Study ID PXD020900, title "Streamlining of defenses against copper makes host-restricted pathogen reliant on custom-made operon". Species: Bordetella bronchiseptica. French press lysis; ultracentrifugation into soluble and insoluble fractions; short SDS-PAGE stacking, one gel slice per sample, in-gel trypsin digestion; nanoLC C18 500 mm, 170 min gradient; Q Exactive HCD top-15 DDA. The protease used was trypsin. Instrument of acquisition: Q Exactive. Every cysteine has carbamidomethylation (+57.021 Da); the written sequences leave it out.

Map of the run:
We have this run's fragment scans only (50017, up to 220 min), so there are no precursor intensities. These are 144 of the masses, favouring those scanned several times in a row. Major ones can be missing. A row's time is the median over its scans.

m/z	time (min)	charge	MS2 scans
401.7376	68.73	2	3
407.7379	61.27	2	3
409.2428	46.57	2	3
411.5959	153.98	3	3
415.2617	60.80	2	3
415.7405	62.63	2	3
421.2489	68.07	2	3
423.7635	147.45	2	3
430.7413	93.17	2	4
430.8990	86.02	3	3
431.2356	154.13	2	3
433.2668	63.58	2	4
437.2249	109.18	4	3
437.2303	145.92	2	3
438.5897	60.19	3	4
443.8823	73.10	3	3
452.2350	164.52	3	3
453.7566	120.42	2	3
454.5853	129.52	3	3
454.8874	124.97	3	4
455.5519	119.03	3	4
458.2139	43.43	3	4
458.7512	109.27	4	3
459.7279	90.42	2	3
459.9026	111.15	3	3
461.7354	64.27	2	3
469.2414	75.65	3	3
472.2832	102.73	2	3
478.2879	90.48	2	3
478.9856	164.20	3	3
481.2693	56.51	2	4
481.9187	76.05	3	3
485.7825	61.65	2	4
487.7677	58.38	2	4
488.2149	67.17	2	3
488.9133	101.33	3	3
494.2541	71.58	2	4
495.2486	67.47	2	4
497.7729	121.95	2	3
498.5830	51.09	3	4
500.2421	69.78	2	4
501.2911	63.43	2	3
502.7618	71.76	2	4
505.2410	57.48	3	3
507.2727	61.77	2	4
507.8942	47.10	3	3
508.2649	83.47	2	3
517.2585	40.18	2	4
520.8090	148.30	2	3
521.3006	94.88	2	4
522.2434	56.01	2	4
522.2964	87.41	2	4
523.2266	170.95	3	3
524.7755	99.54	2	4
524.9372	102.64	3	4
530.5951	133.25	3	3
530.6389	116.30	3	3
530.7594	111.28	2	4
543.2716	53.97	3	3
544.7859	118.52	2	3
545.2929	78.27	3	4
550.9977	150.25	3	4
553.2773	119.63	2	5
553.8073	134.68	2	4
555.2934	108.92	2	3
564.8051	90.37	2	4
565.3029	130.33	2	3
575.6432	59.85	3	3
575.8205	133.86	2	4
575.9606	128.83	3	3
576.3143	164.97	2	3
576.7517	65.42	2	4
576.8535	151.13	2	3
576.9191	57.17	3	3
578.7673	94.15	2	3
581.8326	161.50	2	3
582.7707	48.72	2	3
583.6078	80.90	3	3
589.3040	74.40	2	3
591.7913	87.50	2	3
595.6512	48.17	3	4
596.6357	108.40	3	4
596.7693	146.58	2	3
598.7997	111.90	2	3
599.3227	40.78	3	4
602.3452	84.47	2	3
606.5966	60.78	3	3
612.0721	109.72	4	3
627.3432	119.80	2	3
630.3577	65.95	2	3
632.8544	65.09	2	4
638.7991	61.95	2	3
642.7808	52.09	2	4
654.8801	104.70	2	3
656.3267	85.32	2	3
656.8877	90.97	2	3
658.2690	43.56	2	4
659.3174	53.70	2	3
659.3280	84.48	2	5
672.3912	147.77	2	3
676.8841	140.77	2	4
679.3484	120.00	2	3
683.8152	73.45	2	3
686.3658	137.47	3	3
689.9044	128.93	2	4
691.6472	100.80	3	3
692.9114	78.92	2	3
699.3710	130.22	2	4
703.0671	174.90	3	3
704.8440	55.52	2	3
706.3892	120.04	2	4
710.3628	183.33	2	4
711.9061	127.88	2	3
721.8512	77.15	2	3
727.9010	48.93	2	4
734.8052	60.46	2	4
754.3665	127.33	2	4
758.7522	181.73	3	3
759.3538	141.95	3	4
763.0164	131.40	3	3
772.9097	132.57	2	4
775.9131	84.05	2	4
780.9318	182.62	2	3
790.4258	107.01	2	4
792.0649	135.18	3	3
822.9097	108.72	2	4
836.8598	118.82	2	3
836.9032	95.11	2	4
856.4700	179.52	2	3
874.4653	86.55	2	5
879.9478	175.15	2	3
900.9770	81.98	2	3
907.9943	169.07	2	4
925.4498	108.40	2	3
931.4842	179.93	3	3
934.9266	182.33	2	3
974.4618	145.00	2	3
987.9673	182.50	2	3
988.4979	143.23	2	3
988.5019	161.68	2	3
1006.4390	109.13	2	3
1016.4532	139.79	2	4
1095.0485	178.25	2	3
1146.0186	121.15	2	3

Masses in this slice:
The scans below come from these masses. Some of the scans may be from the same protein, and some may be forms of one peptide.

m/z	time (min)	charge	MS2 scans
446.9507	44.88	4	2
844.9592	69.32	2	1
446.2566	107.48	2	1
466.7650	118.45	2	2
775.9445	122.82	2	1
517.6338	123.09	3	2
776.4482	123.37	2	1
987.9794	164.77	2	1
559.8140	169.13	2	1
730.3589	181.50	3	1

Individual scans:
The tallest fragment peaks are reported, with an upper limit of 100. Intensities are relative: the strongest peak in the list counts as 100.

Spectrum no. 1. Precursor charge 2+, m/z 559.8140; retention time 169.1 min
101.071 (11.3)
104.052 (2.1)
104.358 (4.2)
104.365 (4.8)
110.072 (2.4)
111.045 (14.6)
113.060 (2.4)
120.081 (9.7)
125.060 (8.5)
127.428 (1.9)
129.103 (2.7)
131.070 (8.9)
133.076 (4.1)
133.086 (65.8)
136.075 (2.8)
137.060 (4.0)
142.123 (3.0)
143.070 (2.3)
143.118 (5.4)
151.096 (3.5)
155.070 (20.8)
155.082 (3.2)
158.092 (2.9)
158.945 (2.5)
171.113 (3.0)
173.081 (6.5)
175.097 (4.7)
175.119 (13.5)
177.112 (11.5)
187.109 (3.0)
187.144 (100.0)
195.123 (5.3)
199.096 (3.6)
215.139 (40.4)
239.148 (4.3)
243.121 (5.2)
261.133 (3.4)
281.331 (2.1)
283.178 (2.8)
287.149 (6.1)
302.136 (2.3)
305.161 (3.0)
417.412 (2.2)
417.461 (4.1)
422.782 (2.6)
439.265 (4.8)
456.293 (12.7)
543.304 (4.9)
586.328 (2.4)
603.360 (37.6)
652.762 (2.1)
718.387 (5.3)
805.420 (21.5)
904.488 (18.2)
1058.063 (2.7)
Peak labels:
  175.119 y1
  456.293 y4
  603.360 y5
  718.387 y6
  805.420 y7
  904.488 y8
  215.139 b2
  158.092 y1-NH3
  439.265 y4-NH3
  187.144 a2
  187.109 int VS
  302.136 int VSD
  120.081 imm(F)
Proposed sequence: TLVSDFPALR, 99%

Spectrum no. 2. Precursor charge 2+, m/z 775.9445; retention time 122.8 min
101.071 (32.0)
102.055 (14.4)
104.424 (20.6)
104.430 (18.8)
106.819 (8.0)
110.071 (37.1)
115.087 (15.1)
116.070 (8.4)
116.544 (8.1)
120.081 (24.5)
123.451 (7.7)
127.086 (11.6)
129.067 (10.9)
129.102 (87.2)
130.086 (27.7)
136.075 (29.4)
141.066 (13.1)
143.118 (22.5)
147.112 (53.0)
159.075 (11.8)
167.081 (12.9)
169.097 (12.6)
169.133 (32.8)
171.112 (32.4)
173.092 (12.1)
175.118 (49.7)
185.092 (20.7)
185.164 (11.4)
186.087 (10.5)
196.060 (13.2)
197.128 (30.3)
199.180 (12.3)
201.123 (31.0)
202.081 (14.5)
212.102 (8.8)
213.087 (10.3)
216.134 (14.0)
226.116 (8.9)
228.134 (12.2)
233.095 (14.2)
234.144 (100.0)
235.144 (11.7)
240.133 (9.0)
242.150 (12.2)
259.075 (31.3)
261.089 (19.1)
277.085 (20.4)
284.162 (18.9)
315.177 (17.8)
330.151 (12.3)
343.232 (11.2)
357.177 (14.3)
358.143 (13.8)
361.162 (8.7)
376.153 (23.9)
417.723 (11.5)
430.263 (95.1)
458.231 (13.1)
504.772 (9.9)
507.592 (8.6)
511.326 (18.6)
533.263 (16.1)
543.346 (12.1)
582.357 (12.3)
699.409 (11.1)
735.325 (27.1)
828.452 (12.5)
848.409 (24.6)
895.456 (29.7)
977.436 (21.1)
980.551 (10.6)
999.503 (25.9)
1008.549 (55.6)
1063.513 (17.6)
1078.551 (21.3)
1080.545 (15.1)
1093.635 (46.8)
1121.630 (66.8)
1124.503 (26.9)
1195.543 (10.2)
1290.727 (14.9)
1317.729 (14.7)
Peak labels:
  147.112 y1
  234.144 y2
  430.263 y4
  543.346 y5
  159.075 b2
  315.177 b3
  895.456 b9
  1008.549 b10
  504.772 b10(2+)
  1121.630 b11
  1317.729 b13
  129.102 y1-H2O
  130.086 y1-NH3
  216.134 y2-H2O
  141.066 b2-H2O
  980.551 a10
  1093.635 a11
  102.055 imm(E)
Proposed sequence: SARPPESVALLPVSK, 90%
Likely co-fragmented peptide: VEQAFELSDASAER [z=2] - y1 175.118, b3 357.177, y5 533.263, y7 735.325, y8 848.409

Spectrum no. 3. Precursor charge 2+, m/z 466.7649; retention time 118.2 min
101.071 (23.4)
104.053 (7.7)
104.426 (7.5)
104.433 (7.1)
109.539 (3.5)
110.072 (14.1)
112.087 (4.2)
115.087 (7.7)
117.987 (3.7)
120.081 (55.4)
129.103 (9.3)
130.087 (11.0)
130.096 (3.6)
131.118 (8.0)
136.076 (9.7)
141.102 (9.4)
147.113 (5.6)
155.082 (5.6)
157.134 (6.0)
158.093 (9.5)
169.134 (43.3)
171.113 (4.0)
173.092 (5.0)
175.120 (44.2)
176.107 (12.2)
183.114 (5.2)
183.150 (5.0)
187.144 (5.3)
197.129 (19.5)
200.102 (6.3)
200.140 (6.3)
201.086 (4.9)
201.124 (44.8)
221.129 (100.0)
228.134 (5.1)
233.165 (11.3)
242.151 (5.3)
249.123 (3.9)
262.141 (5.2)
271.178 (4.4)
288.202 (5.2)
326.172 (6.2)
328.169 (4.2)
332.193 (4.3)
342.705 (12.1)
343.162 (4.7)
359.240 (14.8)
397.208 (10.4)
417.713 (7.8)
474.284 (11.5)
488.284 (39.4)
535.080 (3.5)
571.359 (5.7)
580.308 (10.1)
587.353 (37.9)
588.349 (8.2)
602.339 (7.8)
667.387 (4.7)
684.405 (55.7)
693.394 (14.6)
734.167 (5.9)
Peak labels:
  175.120 y1
  288.202 y2
  359.240 y3
  488.284 y4
  587.353 y5
  684.405 y6
  342.705 y6(2+)
  249.123 b2
  158.093 y1-NH3
  271.178 y2-NH3
  667.387 y6-NH3
  328.169 b3-H2O
  221.129 a2
  169.134 int PV-CO
  173.092 int EA-CO
  197.129 int PV
  201.086 int EA
  326.172 int PVE
  397.208 int PVEA
  112.087 imm(R-NH3)
  120.081 imm(F)
Proposed sequence: TFPVEAIR, 99%

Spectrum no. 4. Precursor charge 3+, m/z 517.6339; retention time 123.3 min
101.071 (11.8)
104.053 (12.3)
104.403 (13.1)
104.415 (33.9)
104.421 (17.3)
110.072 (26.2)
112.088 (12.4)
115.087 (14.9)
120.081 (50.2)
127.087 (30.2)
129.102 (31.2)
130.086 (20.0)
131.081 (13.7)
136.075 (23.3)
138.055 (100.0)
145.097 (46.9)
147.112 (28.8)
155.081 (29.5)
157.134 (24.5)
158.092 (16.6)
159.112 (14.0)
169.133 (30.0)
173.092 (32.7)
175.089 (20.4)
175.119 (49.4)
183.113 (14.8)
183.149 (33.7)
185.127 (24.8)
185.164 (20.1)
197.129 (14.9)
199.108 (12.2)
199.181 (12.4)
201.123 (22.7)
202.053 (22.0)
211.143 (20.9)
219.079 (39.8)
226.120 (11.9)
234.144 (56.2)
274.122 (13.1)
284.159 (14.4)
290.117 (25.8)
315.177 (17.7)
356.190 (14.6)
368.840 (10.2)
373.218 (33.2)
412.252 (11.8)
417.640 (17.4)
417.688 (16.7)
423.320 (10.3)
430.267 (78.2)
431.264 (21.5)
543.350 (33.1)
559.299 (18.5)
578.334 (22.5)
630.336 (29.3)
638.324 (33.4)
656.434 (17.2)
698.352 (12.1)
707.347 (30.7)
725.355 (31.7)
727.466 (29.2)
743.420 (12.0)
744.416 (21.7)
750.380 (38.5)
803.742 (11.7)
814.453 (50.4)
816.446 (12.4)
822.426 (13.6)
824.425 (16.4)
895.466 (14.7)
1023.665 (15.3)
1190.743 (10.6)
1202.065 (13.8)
Same neutral mass as scan 2, in a different charge state. Shared peaks include that scan's b3, b9, y1, y2, y4 and y5.
Peak labels:
  147.112 y1
  234.144 y2
  430.267 y4
  543.350 y5
  656.434 y6
  727.466 y7
  315.177 b3
  158.092 b3(2+)
  638.324 b6
  725.355 b7
  824.425 b8
  895.466 b9
  129.102 y1-H2O
  130.086 y1-NH3
  412.252 y4-H2O
  707.347 b7-H2O
  131.081 a2
  284.159 int PVS
  112.088 imm(R-NH3)
Proposed sequence: SARPPESVALLPVSK, 99%

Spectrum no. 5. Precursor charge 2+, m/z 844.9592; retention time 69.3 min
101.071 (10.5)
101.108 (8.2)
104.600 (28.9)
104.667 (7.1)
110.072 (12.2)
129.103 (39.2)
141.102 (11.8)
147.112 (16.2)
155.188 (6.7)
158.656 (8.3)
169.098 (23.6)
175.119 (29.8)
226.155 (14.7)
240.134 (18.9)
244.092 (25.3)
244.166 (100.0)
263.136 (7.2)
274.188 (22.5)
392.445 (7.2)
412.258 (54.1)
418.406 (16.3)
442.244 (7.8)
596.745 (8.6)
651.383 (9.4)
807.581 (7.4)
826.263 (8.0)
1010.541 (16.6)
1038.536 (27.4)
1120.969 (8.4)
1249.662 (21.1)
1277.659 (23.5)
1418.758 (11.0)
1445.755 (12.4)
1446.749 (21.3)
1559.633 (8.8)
Peak labels: no ion series assigned
Proposed sequence: unassigned

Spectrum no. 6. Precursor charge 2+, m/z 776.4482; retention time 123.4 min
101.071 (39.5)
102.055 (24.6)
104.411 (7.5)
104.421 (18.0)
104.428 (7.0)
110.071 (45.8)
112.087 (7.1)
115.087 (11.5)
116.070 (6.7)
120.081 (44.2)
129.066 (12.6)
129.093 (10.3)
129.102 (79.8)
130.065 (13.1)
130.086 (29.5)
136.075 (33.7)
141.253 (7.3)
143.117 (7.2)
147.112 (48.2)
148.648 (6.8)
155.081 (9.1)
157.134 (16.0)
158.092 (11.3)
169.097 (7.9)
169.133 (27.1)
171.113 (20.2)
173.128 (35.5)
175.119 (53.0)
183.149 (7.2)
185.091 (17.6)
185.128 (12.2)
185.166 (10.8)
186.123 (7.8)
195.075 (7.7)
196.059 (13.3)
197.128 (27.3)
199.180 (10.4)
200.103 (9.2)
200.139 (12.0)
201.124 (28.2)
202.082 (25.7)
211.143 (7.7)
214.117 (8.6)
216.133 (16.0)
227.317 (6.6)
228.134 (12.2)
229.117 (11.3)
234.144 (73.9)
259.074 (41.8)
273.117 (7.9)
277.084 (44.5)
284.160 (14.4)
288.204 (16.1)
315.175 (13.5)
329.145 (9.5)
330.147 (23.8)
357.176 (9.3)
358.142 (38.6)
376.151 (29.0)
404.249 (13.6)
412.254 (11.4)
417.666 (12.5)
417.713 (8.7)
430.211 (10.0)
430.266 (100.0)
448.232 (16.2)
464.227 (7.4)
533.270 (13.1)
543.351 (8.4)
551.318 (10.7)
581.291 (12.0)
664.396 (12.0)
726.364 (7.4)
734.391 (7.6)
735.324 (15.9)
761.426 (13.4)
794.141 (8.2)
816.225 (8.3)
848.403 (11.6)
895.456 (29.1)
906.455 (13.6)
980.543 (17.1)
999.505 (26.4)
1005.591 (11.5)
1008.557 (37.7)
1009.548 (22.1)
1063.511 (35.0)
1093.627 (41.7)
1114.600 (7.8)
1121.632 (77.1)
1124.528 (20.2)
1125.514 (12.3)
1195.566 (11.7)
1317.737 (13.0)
Peak labels:
  147.112 y1
  234.144 y2
  430.266 y4
  543.351 y5
  315.175 b3
  895.456 b9
  448.232 b9(2+)
  1008.557 b10
  1121.632 b11
  1317.737 b13
  129.102 y1-H2O
  130.086 y1-NH3
  216.133 y2-H2O
  412.254 y4-H2O
  980.543 a10
  1093.627 a11
  284.160 int PVS
  581.291 int PPESVA
  102.055 imm(E)
  112.087 imm(R-NH3)
Proposed sequence: SARPPESVALLPVSK selected as M+1, 85%

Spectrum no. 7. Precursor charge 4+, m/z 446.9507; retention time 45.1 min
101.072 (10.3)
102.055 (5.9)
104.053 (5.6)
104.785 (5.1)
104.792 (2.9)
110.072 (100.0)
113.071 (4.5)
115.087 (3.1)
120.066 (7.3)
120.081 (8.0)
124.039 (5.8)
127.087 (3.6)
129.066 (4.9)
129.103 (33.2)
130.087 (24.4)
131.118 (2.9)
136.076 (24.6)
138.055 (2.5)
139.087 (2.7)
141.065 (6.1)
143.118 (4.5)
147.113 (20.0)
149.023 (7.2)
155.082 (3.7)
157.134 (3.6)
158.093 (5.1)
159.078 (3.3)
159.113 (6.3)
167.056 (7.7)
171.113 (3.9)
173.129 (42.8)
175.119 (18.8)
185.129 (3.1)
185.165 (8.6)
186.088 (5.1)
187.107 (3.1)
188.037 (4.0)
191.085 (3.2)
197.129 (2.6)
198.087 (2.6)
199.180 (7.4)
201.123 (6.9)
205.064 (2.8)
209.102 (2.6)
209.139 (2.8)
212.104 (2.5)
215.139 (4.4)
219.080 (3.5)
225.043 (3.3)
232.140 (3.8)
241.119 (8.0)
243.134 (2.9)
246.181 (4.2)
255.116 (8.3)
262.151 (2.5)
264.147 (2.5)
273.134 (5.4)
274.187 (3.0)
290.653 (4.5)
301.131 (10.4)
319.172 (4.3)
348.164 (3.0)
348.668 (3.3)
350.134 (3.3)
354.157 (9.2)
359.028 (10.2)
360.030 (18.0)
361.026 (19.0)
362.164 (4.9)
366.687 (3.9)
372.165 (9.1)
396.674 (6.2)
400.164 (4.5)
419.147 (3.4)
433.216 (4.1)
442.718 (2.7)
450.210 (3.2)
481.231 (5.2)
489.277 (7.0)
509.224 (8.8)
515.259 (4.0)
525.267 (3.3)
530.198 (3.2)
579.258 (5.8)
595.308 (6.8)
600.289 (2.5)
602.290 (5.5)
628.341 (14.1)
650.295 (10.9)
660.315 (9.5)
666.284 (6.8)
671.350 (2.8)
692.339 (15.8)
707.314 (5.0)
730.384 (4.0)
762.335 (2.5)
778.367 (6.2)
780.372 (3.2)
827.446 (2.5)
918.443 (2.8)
Peak labels: no ion series assigned
Proposed sequence: unidentified

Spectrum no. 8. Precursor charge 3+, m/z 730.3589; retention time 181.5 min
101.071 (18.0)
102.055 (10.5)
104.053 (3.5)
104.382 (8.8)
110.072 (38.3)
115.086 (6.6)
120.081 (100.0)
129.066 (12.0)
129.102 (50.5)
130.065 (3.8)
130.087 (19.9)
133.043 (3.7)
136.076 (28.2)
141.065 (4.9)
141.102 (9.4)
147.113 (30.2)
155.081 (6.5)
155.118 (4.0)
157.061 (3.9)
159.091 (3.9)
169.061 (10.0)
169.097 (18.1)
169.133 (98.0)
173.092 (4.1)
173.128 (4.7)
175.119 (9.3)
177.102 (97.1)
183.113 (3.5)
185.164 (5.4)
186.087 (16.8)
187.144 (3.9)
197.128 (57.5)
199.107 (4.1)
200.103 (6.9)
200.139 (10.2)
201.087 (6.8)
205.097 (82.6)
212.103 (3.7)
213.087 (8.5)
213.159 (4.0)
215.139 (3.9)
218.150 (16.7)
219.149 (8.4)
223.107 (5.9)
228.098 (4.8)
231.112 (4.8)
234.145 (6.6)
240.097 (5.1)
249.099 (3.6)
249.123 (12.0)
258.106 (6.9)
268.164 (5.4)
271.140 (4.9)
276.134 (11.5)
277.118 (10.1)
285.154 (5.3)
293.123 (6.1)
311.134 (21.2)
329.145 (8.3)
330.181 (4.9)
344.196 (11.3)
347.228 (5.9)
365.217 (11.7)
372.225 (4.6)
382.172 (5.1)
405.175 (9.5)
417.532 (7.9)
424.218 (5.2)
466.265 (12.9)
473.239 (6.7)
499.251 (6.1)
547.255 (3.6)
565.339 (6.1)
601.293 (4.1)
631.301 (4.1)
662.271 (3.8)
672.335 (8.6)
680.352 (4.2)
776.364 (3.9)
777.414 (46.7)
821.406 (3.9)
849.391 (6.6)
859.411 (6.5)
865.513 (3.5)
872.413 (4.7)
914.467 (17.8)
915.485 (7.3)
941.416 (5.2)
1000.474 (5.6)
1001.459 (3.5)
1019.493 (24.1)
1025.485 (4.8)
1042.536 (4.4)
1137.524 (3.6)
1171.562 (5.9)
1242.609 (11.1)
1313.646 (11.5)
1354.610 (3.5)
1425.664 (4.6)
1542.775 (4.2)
Peak labels:
  147.113 y1
  218.150 y2
  365.217 y3
  183.113 y3(2+)
  466.265 y4
  565.339 y5
  777.414 y7
  914.467 y8
  1042.536 y9
  1171.562 y10
  1242.609 y11
  1313.646 y12
  859.411 y15(2+)
  205.097 b2
  276.134 b3
  129.102 y1-H2O
  130.087 y1-NH3
  200.139 y2-H2O
  177.102 a2
  141.102 int AP-CO
  169.097 int AP
  169.133 int PV-CO
  173.092 int AE-CO
  197.128 int PV
  200.103 int QA
  201.087 int AE
  213.087 int PD
  231.112 int TF-H2O
  240.097 int EQ-H2O
  249.123 int TF
  258.106 int EQ
  268.164 int APV
  271.140 int QAA
  277.118 int FE
  311.134 int EQA-H2O
  329.145 int EQA
  344.196 int PVF
  405.175 int FEQ
  473.239 int PVFE
  601.293 int PVFEQ
  672.335 int PVFEQA
  101.071 imm(Q)
  102.055 imm(E)
  110.072 imm(H)
  120.081 imm(F)
Proposed sequence: GFAPVFEQAAEQHPDVTFAK, 99%

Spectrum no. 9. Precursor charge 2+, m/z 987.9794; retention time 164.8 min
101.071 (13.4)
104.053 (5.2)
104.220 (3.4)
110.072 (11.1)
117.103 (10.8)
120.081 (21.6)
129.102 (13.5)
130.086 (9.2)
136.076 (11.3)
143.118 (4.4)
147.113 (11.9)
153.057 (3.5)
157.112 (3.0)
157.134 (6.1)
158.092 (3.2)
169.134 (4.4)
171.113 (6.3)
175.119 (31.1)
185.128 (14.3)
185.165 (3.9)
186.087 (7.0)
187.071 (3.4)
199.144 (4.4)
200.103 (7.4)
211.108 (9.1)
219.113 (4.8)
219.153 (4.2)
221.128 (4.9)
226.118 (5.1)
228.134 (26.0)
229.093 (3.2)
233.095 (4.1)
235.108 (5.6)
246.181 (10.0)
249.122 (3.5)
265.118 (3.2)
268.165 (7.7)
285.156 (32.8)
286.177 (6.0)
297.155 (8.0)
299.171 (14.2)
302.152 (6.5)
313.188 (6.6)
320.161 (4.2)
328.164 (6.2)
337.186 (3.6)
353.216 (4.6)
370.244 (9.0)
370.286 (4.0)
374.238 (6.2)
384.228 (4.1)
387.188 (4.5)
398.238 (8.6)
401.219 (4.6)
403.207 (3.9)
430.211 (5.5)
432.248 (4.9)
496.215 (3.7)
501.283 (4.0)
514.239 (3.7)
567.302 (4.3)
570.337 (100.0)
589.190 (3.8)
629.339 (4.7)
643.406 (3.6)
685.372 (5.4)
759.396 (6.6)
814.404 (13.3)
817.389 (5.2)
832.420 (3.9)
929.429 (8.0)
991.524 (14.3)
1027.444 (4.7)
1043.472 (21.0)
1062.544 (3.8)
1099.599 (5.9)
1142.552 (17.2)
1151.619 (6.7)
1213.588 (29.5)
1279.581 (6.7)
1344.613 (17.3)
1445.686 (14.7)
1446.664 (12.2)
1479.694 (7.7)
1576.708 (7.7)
Peak labels:
  175.119 y1
  570.337 y5
  685.372 y6
  814.404 y7
  929.429 y8
  1043.472 y9
  1142.552 y10
  1213.588 y11
  1344.613 y12
  1445.686 y13
  1576.708 y14
  228.134 b2
  285.156 b3
  398.238 b4
  832.420 b8
  158.092 y1-NH3
  211.108 b2-NH3
  370.244 a4
  143.118 int GL-CO
  171.113 int GL
  186.087 int QG
  200.103 int QA
  226.118 int PQ
  233.095 int MT
  297.155 int PQA
  299.171 int QGL
  302.152 int GLM
  430.211 int QGLM
  101.071 imm(Q)
  104.053 imm(M)
Proposed sequence: VQGLMTMAVNDEDPQAVR selected as M+1, 99%

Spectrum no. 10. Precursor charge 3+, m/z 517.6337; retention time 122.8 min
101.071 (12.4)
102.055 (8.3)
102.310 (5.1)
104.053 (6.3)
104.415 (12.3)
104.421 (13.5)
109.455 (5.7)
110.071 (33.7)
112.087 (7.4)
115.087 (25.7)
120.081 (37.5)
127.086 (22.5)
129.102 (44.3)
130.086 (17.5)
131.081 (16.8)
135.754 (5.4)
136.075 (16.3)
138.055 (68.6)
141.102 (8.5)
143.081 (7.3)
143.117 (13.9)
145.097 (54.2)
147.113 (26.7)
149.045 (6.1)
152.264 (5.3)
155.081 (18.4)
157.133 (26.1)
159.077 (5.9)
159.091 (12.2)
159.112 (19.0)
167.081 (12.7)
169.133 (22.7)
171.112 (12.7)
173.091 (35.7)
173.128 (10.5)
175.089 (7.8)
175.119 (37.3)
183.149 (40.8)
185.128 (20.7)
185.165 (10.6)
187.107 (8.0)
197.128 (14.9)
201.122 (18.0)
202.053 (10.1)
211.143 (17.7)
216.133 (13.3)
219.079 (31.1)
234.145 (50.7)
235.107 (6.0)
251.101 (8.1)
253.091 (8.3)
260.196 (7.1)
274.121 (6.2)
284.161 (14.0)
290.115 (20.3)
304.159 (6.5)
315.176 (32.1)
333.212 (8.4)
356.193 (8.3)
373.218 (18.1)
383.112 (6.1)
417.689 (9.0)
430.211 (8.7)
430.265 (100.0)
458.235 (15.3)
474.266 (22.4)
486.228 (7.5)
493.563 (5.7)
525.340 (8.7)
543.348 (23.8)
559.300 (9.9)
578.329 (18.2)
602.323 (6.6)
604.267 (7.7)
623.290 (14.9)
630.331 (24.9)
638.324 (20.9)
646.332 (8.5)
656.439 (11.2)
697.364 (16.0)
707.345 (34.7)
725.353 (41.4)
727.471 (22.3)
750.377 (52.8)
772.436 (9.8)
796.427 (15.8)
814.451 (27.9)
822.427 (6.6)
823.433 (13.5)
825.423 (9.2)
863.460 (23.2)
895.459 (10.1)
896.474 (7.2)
Same precursor as scan 4. Shared peaks include scan 4's b7, b9, y1, y2, y4, y5, y6 and y7.
Peak labels:
  147.113 y1
  234.145 y2
  333.212 y3
  430.265 y4
  543.348 y5
  656.439 y6
  727.471 y7
  159.077 b2
  315.176 b3
  638.324 b6
  725.353 b7
  895.459 b9
  129.102 y1-H2O
  130.086 y1-NH3
  216.133 y2-H2O
  525.340 y5-H2O
  707.345 b7-H2O
  131.081 a2
  697.364 a7
  284.161 int PVS
  102.055 imm(E)
  112.087 imm(R-NH3)
Proposed sequence: SARPPESVALLPVSK, 99%

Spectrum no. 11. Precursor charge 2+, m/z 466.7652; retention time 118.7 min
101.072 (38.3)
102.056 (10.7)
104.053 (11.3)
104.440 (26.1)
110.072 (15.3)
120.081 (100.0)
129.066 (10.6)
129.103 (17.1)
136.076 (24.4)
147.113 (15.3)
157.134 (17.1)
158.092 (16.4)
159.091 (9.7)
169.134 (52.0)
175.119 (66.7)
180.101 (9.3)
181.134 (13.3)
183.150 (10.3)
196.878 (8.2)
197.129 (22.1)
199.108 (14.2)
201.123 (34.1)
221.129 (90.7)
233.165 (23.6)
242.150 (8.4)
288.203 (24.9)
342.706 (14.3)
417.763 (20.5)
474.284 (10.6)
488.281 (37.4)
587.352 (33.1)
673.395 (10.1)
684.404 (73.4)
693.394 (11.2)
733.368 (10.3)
Same precursor as scan 3. The peaks in common include that scan's y1, y2, y4, y5, y6 and y6(2+).
Peak labels:
  175.119 y1
  288.203 y2
  488.281 y4
  587.352 y5
  684.404 y6
  342.706 y6(2+)
  158.092 y1-NH3
  221.129 a2
  169.134 int PV-CO
  197.129 int PV
  102.056 imm(E)
  120.081 imm(F)
Proposed sequence: TFPVEAIR, 99%

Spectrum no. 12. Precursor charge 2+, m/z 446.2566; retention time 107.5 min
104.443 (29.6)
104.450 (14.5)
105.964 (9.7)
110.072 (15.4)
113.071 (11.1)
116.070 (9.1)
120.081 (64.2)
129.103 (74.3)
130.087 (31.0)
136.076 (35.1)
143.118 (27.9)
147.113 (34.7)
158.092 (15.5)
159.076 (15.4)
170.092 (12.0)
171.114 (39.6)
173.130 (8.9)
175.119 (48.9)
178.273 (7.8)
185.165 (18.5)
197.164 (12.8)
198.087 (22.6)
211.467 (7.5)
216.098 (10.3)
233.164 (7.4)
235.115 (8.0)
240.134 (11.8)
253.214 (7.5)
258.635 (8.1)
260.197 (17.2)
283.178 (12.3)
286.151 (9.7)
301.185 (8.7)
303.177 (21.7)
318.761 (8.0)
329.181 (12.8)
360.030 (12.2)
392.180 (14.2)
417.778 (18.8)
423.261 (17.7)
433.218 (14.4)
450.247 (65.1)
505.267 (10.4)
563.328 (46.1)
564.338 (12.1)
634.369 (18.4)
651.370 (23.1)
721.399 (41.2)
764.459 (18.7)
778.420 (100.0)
Peak labels:
  175.119 y1
  303.177 y3
  450.247 y4
  563.328 y5
  634.369 y6
  721.399 y7
  778.420 y8
  171.114 b2
  329.181 b4
  158.092 y1-NH3
  286.151 y3-NH3
  433.218 y4-NH3
  240.134 b3-H2O
  143.118 a2
  301.185 a4
  159.076 int SA
  198.087 int GSA-H2O
  216.098 int GSA
  120.081 imm(F)
Proposed sequence: IGSALFGAR, 99%

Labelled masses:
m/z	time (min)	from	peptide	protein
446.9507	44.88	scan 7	unknown	-
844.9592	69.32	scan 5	unknown	-
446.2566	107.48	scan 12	IGSALFGAR	Pyridoxal phosphate homeostasis protein (A0ABR4RF51)
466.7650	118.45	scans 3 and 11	TFPVEAIR	Pyridoxal phosphate homeostasis protein (A0ABR4RF51)
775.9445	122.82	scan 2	SARPPESVALLPVSK	Pyridoxal phosphate homeostasis protein (A0ABR4RF51)
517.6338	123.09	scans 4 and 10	SARPPESVALLPVSK	Pyridoxal phosphate homeostasis protein (A0ABR4RF51)
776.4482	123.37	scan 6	SARPPESVALLPVSK selected as M+1	Pyridoxal phosphate homeostasis protein (A0ABR4RF51)
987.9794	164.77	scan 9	VQGLMTMAVNDEDPQAVR selected as M+1	Pyridoxal phosphate homeostasis protein (A0ABR4RF51)
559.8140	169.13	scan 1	TLVSDFPALR	Pyridoxal phosphate homeostasis protein (A0ABR4RF51)
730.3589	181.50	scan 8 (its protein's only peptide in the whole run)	GFAPVFEQAAEQHPDVTFAK	Thioredoxin (A0ABR4RBM1) (rests on one peptide)

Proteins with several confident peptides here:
- Scans 1, 2, 3, 4, 6, 9, 10, 11 and 12: 5 peptides of Pyridoxal phosphate homeostasis protein (L490_5091, A0ABR4RF51). These scans cover residues 25-47, 151-178 and 224-232 of its 237 residues.